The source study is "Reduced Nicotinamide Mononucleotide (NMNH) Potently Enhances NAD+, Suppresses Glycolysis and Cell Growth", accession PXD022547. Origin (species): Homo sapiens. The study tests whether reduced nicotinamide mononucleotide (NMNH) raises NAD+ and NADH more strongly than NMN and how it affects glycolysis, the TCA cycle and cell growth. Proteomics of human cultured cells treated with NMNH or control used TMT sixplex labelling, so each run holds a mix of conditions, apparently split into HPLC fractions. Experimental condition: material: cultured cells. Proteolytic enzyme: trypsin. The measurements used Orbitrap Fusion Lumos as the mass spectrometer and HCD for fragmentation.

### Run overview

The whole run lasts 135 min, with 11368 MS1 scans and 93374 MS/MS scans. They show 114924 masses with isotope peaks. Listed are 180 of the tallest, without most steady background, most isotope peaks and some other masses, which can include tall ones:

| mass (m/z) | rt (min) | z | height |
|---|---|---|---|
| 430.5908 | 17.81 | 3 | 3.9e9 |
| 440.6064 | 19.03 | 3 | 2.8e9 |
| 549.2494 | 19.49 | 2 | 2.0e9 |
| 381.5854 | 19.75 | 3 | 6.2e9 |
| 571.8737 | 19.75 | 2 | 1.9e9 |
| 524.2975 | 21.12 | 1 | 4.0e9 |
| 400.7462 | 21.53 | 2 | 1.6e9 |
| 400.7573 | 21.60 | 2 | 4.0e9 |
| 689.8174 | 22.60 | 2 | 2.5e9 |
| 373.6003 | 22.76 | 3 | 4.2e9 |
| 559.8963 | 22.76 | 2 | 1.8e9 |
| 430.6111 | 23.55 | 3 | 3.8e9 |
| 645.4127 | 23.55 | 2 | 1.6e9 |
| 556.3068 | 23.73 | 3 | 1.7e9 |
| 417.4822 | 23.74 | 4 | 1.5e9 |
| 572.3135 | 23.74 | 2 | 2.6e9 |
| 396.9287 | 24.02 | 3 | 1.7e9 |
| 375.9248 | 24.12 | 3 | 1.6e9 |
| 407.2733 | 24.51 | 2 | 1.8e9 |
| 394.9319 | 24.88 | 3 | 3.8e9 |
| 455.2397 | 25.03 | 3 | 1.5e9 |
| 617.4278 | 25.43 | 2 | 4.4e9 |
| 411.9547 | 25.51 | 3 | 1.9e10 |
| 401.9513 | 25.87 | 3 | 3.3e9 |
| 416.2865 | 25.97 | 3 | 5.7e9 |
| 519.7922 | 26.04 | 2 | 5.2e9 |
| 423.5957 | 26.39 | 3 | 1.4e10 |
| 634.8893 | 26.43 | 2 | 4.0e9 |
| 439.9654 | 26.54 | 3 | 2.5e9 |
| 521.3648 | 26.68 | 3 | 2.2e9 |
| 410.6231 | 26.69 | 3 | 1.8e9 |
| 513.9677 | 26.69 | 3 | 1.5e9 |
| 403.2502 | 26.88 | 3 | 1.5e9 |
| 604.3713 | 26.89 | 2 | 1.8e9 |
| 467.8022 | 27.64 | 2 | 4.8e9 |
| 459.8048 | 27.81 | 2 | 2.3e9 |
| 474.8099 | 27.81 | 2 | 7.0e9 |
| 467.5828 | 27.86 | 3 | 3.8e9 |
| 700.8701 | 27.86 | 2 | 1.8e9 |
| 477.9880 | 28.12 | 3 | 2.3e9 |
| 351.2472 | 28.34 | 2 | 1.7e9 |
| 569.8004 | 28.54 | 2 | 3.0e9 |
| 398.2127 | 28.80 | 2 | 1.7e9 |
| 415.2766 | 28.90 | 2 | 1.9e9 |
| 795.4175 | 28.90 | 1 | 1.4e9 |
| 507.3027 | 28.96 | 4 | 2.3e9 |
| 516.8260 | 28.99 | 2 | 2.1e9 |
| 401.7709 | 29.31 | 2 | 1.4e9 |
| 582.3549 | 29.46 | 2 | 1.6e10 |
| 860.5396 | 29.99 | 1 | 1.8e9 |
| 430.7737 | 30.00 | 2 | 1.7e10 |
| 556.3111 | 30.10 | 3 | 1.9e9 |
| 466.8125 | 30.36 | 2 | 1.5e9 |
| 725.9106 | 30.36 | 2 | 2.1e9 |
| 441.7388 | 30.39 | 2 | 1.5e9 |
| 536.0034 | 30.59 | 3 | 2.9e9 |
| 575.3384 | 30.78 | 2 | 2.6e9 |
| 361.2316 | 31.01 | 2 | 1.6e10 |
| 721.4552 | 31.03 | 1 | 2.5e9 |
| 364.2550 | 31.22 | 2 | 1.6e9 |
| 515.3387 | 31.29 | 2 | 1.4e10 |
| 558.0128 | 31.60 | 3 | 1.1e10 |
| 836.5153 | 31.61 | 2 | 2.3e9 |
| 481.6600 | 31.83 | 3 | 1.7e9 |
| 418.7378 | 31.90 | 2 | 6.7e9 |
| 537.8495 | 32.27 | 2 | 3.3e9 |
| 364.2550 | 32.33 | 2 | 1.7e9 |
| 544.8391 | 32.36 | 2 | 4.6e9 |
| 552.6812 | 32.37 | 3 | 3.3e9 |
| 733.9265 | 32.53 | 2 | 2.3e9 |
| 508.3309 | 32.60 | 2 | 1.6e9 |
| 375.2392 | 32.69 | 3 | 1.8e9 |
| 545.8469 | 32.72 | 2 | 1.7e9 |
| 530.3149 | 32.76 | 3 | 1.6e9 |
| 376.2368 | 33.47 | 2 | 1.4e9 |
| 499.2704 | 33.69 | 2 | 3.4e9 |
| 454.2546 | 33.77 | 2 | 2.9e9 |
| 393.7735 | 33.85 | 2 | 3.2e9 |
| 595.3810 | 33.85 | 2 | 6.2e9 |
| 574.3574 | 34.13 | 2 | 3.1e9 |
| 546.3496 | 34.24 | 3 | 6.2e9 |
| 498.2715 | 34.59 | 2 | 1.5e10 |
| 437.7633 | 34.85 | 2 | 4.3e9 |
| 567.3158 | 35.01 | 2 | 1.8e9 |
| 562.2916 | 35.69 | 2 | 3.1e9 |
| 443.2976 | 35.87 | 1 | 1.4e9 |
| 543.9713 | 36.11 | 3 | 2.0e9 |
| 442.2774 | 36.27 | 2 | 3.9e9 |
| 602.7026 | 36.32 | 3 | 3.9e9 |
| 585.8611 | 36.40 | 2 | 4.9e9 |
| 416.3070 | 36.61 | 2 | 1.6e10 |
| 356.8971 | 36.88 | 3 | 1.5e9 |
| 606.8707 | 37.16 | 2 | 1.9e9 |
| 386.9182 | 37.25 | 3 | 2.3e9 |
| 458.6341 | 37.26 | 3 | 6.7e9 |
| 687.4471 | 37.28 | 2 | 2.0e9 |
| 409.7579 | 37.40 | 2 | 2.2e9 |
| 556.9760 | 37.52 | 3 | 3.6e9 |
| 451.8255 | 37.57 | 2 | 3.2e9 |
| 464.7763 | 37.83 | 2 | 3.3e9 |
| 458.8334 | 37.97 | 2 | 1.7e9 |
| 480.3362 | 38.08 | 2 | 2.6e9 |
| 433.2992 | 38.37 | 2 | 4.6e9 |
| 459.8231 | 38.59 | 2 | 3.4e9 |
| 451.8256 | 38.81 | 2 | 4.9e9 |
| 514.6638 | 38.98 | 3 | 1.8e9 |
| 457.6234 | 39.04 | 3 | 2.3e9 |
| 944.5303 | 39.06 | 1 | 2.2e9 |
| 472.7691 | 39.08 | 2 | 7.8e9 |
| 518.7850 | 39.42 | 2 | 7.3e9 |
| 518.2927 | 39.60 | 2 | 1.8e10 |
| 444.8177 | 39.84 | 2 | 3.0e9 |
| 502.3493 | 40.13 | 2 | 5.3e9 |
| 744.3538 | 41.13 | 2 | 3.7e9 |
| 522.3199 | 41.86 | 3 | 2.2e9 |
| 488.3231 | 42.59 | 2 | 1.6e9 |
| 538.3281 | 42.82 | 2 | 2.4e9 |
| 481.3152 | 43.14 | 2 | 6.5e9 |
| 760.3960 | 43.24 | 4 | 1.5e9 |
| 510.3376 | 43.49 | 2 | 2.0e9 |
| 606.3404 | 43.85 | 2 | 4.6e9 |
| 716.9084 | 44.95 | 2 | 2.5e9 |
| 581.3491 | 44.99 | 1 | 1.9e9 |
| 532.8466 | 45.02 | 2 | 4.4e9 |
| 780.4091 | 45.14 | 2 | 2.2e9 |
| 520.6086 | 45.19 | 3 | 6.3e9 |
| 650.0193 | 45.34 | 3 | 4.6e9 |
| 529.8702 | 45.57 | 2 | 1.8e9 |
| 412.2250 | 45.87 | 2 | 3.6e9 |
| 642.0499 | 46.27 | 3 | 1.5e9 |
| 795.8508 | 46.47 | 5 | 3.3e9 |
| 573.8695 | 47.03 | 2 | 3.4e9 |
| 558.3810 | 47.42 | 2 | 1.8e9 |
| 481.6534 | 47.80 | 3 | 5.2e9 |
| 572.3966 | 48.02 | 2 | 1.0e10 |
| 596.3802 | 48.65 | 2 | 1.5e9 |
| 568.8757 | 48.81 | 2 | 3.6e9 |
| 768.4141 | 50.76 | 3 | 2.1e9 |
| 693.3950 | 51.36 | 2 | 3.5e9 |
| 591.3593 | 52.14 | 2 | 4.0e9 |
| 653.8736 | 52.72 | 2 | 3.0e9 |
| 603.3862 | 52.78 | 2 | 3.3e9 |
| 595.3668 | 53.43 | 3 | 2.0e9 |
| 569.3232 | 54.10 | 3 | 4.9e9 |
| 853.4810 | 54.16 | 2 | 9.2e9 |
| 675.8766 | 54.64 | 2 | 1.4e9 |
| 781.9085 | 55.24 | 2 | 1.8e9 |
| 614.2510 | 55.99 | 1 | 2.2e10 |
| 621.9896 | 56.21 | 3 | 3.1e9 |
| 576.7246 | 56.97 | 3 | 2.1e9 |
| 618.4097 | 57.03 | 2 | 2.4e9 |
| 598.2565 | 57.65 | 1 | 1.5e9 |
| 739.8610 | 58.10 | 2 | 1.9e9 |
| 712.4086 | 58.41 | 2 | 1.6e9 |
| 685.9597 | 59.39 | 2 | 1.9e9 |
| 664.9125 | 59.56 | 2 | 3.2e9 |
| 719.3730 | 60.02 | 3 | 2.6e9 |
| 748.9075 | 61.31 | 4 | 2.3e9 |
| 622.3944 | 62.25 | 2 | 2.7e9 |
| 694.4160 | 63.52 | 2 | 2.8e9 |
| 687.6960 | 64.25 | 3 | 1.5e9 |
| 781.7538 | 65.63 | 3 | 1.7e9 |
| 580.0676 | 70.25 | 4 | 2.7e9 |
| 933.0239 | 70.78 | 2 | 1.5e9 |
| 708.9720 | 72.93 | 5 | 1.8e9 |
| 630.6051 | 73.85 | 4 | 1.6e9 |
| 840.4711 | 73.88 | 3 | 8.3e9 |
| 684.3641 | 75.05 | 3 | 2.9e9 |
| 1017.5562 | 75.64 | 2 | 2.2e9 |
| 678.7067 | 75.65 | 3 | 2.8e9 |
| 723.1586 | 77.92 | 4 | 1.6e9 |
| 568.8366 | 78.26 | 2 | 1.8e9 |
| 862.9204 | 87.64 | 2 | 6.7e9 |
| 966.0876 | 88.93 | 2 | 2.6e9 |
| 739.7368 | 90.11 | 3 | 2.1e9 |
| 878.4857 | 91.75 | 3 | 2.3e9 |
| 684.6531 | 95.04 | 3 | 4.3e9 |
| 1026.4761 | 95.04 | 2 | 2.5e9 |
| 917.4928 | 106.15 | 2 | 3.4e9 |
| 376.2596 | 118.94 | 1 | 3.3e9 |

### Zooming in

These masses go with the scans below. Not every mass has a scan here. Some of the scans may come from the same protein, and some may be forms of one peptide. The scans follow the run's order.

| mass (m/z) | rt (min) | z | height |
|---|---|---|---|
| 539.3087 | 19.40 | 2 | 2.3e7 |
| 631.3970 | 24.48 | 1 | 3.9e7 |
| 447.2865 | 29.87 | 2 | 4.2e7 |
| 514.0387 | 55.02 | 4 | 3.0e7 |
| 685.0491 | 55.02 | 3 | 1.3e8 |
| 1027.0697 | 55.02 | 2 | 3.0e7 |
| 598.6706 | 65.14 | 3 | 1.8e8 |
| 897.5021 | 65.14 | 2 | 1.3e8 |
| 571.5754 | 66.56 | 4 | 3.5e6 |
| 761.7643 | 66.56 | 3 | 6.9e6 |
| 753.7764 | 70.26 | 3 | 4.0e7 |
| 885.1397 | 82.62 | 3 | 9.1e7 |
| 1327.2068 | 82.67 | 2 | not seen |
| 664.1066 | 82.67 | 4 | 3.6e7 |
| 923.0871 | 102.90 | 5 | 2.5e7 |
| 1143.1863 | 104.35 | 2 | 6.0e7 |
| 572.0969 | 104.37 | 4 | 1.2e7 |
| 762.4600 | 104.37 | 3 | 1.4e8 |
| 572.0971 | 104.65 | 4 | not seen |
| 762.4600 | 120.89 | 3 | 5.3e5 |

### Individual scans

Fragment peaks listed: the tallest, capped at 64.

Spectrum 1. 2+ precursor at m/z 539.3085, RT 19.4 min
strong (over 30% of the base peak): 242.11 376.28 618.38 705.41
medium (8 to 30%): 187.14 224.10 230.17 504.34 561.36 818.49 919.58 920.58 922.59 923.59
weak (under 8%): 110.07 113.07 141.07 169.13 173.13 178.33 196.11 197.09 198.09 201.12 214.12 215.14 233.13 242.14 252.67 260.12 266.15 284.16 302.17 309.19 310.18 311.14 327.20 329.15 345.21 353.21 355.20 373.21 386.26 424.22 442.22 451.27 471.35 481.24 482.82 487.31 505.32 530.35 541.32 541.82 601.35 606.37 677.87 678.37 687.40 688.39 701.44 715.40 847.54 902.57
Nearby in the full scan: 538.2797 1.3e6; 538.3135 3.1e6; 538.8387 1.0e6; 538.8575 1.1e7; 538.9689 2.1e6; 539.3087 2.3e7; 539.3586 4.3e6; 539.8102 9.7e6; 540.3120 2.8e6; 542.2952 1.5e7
Best candidate: GTTLSGGQK(tmt)
P(correct): 0.99
Interpreted peaks:
141.07 b2-H2O+
173.13 LS-CO internal
187.14 TL-CO internal
201.12 LS internal
215.14 TL internal
230.17 whole tag
242.11 b3-H2O+
260.12 b3+
284.16 TLS-H2O internal
302.17 TLS internal
345.21 a4+
353.21 y5++
355.20 b4-H2O+
373.21 b4+
376.28 y1+
451.27 y7-H2O++
487.31 y2-NH3+
504.34 y2+
561.36 y3+
601.35 y4-NH3+
618.38 y4+
687.40 y5-H2O+
688.39 y5-NH3+
705.41 y5+
818.49 y6+

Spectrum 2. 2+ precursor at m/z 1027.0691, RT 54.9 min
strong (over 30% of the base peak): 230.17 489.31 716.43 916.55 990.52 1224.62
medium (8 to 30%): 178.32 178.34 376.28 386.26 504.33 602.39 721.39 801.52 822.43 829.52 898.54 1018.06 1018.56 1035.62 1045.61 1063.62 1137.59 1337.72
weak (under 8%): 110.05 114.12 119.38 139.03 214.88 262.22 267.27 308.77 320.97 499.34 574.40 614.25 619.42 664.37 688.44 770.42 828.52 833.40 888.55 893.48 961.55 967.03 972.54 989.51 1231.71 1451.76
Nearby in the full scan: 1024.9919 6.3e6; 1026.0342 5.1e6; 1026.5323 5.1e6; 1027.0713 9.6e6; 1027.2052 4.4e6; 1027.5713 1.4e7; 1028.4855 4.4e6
Best candidate: MK(tmt)LNISFPATGC(cam)QK(tmt)
P(correct): 0.99
Interpreted peaks:
230.17 whole tag
376.28 y1+
489.31 b2+
504.33 y2+
602.39 b3+
664.37 y3+
688.44 a4+
716.43 b4+
721.39 y4+
801.52 a5+
822.43 y5+
829.52 b5+
893.48 y6+
898.54 b6-H2O+
916.55 b6+
961.55 y13++
990.52 y7+
1018.06 parent-H2O++
1018.56 parent-NH3++
1035.62 a7+
1045.61 b7-H2O+
1063.62 b7+
1137.59 y8+
1224.62 y9+
1231.71 b9+
1337.72 y10+
1451.76 y11+

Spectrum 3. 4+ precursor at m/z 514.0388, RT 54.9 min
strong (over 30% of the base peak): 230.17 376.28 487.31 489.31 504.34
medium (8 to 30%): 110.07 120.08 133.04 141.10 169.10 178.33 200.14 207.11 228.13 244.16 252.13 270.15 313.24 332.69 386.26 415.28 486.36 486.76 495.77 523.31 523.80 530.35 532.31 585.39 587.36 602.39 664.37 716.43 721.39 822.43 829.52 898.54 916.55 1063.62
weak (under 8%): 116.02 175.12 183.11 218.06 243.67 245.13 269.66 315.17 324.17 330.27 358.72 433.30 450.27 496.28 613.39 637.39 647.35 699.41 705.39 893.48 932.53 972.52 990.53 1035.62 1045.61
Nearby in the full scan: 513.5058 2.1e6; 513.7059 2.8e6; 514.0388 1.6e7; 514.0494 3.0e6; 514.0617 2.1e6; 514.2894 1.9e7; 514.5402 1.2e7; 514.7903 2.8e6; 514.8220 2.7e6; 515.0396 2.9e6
The same neutral mass as scan 2, in a different charge state and at about the same time. Recurring here: that scan's b7+, y1+, y2+, y3+, y4+, y5+, y6+ and y7+.
Best candidate: MK(tmt)LNISFPATGC(cam)QK(tmt)
P(correct): 0.99
Interpreted peaks:
120.08 immonium F
133.04 immonium C(cam)
141.10 PA-CO internal
169.10 PA internal
200.14 LN-CO internal
218.06 GC(cam) internal
228.13 LN internal
230.17 whole tag
244.16 y2-NH3++
245.13 FP internal
252.13 PAT-H2O internal
270.15 PAT internal
315.17 NIS internal
324.17 y3-NH3++
332.69 y3++
358.72 b4++
376.28 y1+
450.27 b6-NH3++
486.76 y7-H2O++
487.31 y2-NH3+
489.31 b2+
495.77 y7++
504.34 y2+
523.31 b7-H2O++
523.80 b7-NH3++
532.31 b7++
585.39 K(tmt)LN internal
602.39 b3+
647.35 y3-NH3+
664.37 y3+
699.41 b4-NH3+
716.43 b4+
721.39 y4+
822.43 y5+
829.52 b5+
893.48 y6+
898.54 b6-H2O+
916.55 b6+
972.52 y7-H2O+
990.53 y7+
1035.62 a7+
1045.61 b7-H2O+
1063.62 b7+

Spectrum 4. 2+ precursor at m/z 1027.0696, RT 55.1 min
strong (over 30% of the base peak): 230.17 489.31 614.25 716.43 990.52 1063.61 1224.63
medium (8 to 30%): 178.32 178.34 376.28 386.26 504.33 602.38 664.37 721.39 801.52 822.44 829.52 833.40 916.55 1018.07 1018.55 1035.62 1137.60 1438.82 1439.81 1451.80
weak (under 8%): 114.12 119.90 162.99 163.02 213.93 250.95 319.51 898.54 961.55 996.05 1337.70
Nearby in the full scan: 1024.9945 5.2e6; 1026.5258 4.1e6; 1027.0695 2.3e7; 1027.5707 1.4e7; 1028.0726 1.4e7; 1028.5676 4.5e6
Same precursor as scan 2 and at about the same time. Recurring here: that scan's y3+, y4+, y5+, y7+, y8+, y9+, y10+ and y13++.
Best candidate: MK(tmt)LNISFPATGC(cam)QK(tmt)
P(correct): 0.99
Interpreted peaks:
230.17 whole tag
376.28 y1+
489.31 b2+
504.33 y2+
602.38 b3+
664.37 y3+
716.43 b4+
721.39 y4+
801.52 a5+
822.44 y5+
829.52 b5+
898.54 b6-H2O+
916.55 b6+
961.55 y13++
990.52 y7+
1018.07 parent-H2O++
1018.55 parent-NH3++
1035.62 a7+
1063.61 b7+
1137.60 y8+
1224.63 y9+
1337.70 y10+

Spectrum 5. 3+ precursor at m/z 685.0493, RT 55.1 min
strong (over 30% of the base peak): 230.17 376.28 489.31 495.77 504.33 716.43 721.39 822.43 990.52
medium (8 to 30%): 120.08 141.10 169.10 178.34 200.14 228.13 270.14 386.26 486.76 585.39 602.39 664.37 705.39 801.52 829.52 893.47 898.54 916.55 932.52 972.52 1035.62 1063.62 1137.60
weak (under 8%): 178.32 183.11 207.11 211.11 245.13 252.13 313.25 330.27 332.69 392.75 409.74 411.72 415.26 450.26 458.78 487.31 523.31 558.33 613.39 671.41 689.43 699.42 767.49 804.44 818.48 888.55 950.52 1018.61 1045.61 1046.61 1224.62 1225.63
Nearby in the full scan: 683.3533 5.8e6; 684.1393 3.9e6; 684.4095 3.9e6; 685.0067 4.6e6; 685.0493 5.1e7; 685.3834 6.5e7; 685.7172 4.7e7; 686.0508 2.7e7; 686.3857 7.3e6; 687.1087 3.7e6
The same neutral mass as scan 3, at another charge and at about the same time. The peaks in common include that scan's y2+, y3+, y3++, y4+, y5+, y6+, y7+ and y7++.
Best candidate: MK(tmt)LNISFPATGC(cam)QK(tmt)
P(correct): 0.99
Interpreted peaks:
120.08 immonium F
141.10 PA-CO internal
169.10 PA internal
200.14 LN-CO internal
228.13 LN internal
230.17 whole tag
245.13 FP internal
252.13 PAT-H2O internal
270.14 PAT internal
332.69 y3++
376.28 y1+
411.72 y5++
415.26 b5++
450.26 b6-NH3++
458.78 b6++
486.76 y7-H2O++
487.31 y2-NH3+
489.31 b2+
495.77 y7++
504.33 y2+
523.31 b7-H2O++
585.39 K(tmt)LN internal
602.39 b3+
664.37 y3+
716.43 b4+
721.39 y4+
801.52 a5+
822.43 y5+
829.52 b5+
888.55 a6+
893.47 y6+
898.54 b6-H2O+
916.55 b6+
972.52 y7-H2O+
990.52 y7+
1035.62 a7+
1045.61 b7-H2O+
1046.61 b7-H2O+ M+1
1063.62 b7+
1137.60 y8+
1224.62 y9+
1225.63 y9+ M+1

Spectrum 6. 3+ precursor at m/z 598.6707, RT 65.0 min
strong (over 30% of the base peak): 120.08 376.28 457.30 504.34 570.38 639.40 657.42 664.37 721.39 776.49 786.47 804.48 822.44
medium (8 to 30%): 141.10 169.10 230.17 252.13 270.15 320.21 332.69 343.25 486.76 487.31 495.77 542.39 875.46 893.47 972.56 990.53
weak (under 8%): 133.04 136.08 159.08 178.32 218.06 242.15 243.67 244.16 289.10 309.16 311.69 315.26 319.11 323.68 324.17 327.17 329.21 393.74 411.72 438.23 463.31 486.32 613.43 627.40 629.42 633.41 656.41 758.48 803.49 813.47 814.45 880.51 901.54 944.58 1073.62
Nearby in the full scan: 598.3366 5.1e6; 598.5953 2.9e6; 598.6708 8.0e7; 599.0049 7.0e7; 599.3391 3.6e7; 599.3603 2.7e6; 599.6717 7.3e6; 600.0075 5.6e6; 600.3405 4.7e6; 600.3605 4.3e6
Compared with scan 2, this peptide measures about 259.13 Da lighter. The peaks in common include scan 2's y1+, y2+, y3+, y4+, y5+, y6+ and y7+. Shifted by that mass: scan 2's b3+ to 343.25 (b1+ here), b4+ to 457.30 (b2+ here), b5+ to 570.38 (b3+ here), b6+ to 657.42 (b4+ here), b7+ to 804.48 (b5+ here).
Best candidate: (tmt)-LNISFPATGC(cam)QK(tmt)
P(correct): 0.99
Interpreted peaks:
120.08 immonium F
133.04 immonium C(cam)
141.10 PA-CO internal
159.08 TG internal
169.10 PA internal
218.06 GC(cam) internal
230.17 whole tag
244.16 y2-NH3++
252.13 PAT-H2O internal
270.15 PAT internal
289.10 C(cam)Q internal
315.26 a1+
319.11 TGC(cam) internal
324.17 y3-NH3++
327.17 PATG internal
332.69 y3++
343.25 b1+
376.28 y1+
411.72 y5++
438.23 y6-H2O++
457.30 b2+
486.32 y2-H2O+
486.76 y7-H2O++
487.31 y2-NH3+
495.77 y7++
504.34 y2+
542.39 a3+
570.38 b3+
629.42 a4+
639.40 b4-H2O+
657.42 b4+
664.37 y3+
721.39 y4+
776.49 a5+
786.47 b5-H2O+
804.48 b5+
822.44 y5+
875.46 y6-H2O+
893.47 y6+
901.54 b6+
990.53 y7+
1073.62 b8+

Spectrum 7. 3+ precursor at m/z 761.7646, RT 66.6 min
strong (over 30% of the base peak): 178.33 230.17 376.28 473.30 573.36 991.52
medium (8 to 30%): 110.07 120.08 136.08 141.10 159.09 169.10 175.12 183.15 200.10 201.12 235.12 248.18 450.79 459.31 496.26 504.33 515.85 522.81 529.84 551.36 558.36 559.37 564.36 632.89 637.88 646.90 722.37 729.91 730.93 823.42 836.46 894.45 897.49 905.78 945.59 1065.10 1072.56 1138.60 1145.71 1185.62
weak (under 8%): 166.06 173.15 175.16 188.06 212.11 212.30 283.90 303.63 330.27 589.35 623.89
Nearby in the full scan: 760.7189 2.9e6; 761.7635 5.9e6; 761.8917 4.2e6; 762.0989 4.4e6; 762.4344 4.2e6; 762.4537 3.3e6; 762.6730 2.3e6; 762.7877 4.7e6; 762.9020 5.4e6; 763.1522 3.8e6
Best candidate: (tmt)-MK(tmt)LNISFPATGC(cam)Q(deam)K(tmt)
P(correct): 0.90
Interpreted peaks:
120.08 immonium F
141.10 PA-CO internal
169.10 PA internal
201.12 IS internal
230.17 whole tag
376.28 y1+
473.30 b4++
496.26 y7++
529.84 b5++
564.36 b6-H2O++
573.36 b6++
637.88 b7-H2O++
646.90 b7++
722.37 y4+
730.93 b9++
823.42 y5+
894.45 y6+
945.59 b4+
991.52 y7+
1145.71 b6+

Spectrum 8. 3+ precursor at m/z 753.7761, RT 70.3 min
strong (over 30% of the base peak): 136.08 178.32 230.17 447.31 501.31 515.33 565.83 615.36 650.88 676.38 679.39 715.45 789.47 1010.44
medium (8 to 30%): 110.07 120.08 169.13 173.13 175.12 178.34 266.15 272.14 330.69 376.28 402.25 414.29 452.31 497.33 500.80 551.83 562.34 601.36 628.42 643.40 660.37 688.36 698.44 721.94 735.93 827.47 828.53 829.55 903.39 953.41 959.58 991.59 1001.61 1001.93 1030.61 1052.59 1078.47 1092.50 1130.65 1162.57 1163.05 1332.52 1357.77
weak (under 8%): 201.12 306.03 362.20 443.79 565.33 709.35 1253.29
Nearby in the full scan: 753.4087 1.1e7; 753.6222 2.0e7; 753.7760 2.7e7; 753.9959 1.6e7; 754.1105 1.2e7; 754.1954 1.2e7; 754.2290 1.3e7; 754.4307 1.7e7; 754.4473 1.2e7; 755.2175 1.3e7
Best candidate: (tmt)-K(tmt)EGLDEVAGIINDAK(tmt)
P(correct): 0.99
Interpreted peaks:
230.17 whole tag
376.28 y1+
443.79 b4++
447.31 y2+
501.31 b5++
562.34 y3+
565.83 b6++
615.36 b7++
650.88 b8++
676.38 y4+
679.39 b9++
735.93 b10++
789.47 y5+
959.58 y7+
1001.61 b5+
1030.61 y8+
1130.65 b6+
1357.77 b9+

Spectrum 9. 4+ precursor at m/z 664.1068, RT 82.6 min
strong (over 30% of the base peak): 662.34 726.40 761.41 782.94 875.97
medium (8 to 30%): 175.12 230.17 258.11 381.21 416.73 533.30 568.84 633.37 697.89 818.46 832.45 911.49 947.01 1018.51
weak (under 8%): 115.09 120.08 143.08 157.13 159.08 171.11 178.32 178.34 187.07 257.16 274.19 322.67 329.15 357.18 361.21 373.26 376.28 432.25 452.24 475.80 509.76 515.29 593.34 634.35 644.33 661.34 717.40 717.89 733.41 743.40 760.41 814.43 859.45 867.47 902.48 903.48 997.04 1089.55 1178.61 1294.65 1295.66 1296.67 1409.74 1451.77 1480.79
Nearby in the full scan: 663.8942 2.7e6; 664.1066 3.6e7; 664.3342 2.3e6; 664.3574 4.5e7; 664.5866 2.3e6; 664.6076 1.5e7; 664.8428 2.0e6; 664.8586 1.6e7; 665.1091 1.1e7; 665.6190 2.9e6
Best candidate: (tmt)-MATEVAADALGEEWK(tmt)GYVVR
P(correct): 0.99
Interpreted peaks:
115.09 AA-CO internal
143.08 AA internal
159.08 AD-CO internal
171.11 VA internal
175.12 y1+
187.07 AD internal
230.17 whole tag
257.16 y2-NH3+
258.11 AAD internal
274.19 y2+
329.15 AADA internal
357.18 VAAD internal
361.21 b1+
373.26 y3+
432.25 b2+
475.80 y6++
515.29 b3-H2O+
533.30 b3+
568.84 y7++
593.34 y5+
633.37 y8++
634.35 a4+
644.33 b4-H2O+
662.34 b4+
697.89 y9++
717.40 y10-H2O++
726.40 y10++
733.41 a5+
743.40 b5-H2O+
761.41 b5+
782.94 y11++
814.43 b6-H2O+
818.46 y12++
832.45 b6+
875.97 y13++
902.48 y14-H2O++
903.48 b7+
911.49 y14++
947.01 y15++
1018.51 b8+
1089.55 b9+

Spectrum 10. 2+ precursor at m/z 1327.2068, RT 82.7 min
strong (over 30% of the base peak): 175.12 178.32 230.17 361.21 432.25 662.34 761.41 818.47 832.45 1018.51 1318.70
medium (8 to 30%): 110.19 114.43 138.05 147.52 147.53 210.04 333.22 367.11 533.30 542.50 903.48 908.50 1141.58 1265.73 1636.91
Same neutral mass as scan 9, in a different charge state and at about the same time. Recurring here: that scan's b3+, b4+, b5+, b6+, b7+, b8+, y1+ and y12++.
Best candidate: (tmt)-MATEVAADALGEEWK(tmt)GYVVR
P(correct): 0.99
Interpreted peaks:
175.12 y1+
230.17 whole tag
333.22 a1+
361.21 b1+
432.25 b2+
533.30 b3+
662.34 b4+
761.41 b5+
818.47 y12++
832.45 b6+
903.48 b7+
1018.51 b8+
1265.73 y8+
1318.70 parent-NH3++

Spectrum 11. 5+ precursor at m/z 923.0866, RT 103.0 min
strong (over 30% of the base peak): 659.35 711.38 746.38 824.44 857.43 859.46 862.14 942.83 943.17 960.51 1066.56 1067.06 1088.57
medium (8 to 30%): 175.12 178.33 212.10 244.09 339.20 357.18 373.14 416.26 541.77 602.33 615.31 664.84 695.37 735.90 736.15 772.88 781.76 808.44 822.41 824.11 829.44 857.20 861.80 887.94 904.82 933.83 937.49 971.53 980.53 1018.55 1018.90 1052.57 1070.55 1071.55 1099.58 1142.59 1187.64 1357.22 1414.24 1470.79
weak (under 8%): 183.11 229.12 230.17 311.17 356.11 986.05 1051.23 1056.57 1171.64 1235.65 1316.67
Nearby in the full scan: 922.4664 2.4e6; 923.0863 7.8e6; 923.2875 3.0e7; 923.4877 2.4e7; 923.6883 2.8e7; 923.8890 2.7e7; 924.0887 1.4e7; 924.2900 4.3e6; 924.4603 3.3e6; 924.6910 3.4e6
Best candidate: no confident match

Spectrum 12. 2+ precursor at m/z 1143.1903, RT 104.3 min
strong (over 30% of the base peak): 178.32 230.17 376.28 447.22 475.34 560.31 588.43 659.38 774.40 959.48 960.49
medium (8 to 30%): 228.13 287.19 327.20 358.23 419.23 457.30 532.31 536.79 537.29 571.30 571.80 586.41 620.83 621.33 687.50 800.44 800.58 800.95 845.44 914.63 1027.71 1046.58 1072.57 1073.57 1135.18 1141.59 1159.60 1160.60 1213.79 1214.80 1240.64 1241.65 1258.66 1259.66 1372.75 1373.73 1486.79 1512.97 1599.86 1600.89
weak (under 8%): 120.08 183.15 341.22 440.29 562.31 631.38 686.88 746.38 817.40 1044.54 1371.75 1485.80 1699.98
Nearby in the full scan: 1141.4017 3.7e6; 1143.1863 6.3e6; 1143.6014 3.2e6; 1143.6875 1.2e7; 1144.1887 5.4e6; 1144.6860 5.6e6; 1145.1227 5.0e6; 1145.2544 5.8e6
Best candidate: (tmt)-GC(cam)IVDANLSVLNLVIVK(tmt)
P(correct): 0.99
Interpreted peaks:
228.13 NL internal
230.17 whole tag
287.19 b1+
327.20 VLN internal
376.28 y1+
419.23 a2+
440.29 VLNL internal
447.22 b2+
475.34 y2+
532.31 a3+
560.31 b3+
588.43 y3+
631.38 a4+
659.38 b4+
687.50 y4+
774.40 b5+
800.58 y5+
845.44 b6+
914.63 y6+
959.48 b7+
960.49 b7+ M+1
1027.71 y7+
1072.57 b8+
1073.57 b8+ M+1
1141.59 b9-H2O+
1159.60 b9+
1258.66 b10+
1371.75 b11+
1485.80 b12+

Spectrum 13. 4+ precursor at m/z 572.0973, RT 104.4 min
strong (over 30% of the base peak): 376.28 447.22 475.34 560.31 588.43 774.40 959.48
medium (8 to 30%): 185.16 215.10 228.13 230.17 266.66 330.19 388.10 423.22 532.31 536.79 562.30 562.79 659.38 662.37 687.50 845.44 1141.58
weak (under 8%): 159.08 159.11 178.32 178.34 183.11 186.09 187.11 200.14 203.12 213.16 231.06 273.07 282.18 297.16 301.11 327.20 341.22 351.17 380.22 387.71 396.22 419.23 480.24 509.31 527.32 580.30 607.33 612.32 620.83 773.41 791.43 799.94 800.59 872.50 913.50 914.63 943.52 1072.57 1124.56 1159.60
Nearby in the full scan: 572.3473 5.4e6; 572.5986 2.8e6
Same neutral mass as scan 12, in a different charge state and at about the same time. The peaks in common include scan 12's b8+, b9+, y1+, y2+, y3+, y4+, y5+ and y6+.
Best candidate: (tmt)-GC(cam)IVDANLSVLNLVIVK(tmt)
P(correct): 0.99
Interpreted peaks:
159.11 SV-CO internal
185.16 IV-CO internal
186.09 AN internal
187.11 SV internal
200.14 NL-CO internal
213.16 IV internal
215.10 VD internal
228.13 NL internal
230.17 whole tag
301.11 DAN internal
327.20 VLN internal
341.22 LNL internal
376.28 y1+
419.23 a2+
447.22 b2+
475.34 y2+
532.31 a3+
560.31 b3+
588.43 y3+
659.38 b4+
687.50 y4+
774.40 b5+
800.59 y5+
845.44 b6+
914.63 y6+
959.48 b7+
1072.57 b8+
1141.58 b9-H2O+
1159.60 b9+

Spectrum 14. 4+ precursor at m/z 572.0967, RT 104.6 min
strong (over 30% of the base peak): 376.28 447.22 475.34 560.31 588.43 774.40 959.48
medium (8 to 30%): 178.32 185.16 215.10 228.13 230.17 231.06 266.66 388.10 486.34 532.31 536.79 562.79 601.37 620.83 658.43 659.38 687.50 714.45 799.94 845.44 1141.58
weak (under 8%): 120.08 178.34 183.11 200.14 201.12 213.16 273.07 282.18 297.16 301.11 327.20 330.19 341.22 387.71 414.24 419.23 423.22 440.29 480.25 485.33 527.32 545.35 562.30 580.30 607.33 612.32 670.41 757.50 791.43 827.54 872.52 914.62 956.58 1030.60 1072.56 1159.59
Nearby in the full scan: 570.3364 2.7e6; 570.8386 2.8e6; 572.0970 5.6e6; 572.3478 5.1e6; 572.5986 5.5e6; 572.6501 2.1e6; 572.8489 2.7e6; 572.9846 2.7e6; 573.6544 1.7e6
The same precursor as scan 13 and at about the same time. Recurring here: scan 13's b7+, b8+, b9+, y1+, y2+, y3+, y4+ and y6+.
Best candidate: (tmt)-GC(cam)IVDANLSVLNLVIVK(tmt)
P(correct): 0.99
Interpreted peaks:
183.11 LS-H2O internal
185.16 IV-CO internal
200.14 NL-CO internal
201.12 LS internal
213.16 IV internal
215.10 VD internal
228.13 NL internal
230.17 whole tag
301.11 DAN internal
327.20 VLN internal
341.22 LNL internal
376.28 y1+
414.24 NLSV internal
419.23 a2+
440.29 VLNL internal
447.22 b2+
475.34 y2+
532.31 a3+
560.31 b3+
588.43 y3+
659.38 b4+
687.50 y4+
774.40 b5+
845.44 b6+
914.62 y6+
959.48 b7+
1072.56 b8+
1141.58 b9-H2O+
1159.59 b9+

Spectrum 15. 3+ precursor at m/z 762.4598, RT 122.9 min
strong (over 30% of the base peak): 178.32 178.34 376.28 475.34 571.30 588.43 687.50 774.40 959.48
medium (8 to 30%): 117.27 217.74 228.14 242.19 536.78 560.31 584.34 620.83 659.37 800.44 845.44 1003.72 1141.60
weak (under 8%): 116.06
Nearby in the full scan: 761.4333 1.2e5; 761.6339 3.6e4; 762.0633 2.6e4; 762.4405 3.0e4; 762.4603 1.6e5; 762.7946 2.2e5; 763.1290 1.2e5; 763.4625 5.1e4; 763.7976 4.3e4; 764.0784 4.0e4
Same neutral mass as scan 14, at another charge, but 18 min later. The peaks in common include scan 14's b4+, b5+, b6+, b7+, y1+, y2+, y3+ and y4+.
Best candidate: (tmt)-GC(cam)IVDANLSVLNLVIVK(tmt)
P(correct): 0.99
Interpreted peaks:
228.14 NL internal
376.28 y1+
475.34 y2+
560.31 b3+
588.43 y3+
659.37 b4+
687.50 y4+
774.40 b5+
845.44 b6+
959.48 b7+

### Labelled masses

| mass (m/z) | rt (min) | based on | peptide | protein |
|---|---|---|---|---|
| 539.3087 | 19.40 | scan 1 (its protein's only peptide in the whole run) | GTTLSGGQK(tmt) | ABCC4 (or a close relative) (rests on one peptide) |
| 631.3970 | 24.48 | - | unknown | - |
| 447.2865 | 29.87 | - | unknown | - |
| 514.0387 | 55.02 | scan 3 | MK(tmt)LNISFPATGC(cam)QK(tmt) | RPS6 |
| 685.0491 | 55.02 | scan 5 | MK(tmt)LNISFPATGC(cam)QK(tmt) | RPS6 |
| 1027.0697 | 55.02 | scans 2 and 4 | MK(tmt)LNISFPATGC(cam)QK(tmt) | RPS6 |
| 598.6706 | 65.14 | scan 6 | (tmt)-LNISFPATGC(cam)QK(tmt) | RPS6 |
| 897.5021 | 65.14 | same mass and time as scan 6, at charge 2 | (tmt)-LNISFPATGC(cam)QK(tmt) | RPS6 |
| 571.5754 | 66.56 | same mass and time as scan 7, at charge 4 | (tmt)-MK(tmt)LNISFPATGC(cam)Q(deam)K(tmt) | RPS6 |
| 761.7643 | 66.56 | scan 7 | (tmt)-MK(tmt)LNISFPATGC(cam)Q(deam)K(tmt) | RPS6 |
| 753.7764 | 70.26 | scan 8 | (tmt)-K(tmt)EGLDEVAGIINDAK(tmt) | CKAP5 |
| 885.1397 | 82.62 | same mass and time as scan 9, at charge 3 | (tmt)-MATEVAADALGEEWK(tmt)GYVVR | RPS6 |
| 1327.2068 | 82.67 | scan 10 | (tmt)-MATEVAADALGEEWK(tmt)GYVVR | RPS6 |
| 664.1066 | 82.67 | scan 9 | (tmt)-MATEVAADALGEEWK(tmt)GYVVR | RPS6 |
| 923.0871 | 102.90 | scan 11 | unknown | - |
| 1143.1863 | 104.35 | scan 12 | (tmt)-GC(cam)IVDANLSVLNLVIVK(tmt) | RPS6 |
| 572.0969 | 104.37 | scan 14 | (tmt)-GC(cam)IVDANLSVLNLVIVK(tmt) | RPS6 |
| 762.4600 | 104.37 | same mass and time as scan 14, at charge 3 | (tmt)-GC(cam)IVDANLSVLNLVIVK(tmt) | RPS6 |
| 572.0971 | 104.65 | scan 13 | (tmt)-GC(cam)IVDANLSVLNLVIVK(tmt) | RPS6 |
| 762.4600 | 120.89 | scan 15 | (tmt)-GC(cam)IVDANLSVLNLVIVK(tmt) | RPS6 |

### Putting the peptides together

- Scans 2, 3, 4, 5, 6, 7, 9, 10, 12, 13, 14 and 15: 4 peptides of Small ribosomal subunit protein eS6 (RPS6, P62753). These scans cover residues 1-14, 32-51 and 99-115 of its 249 residues.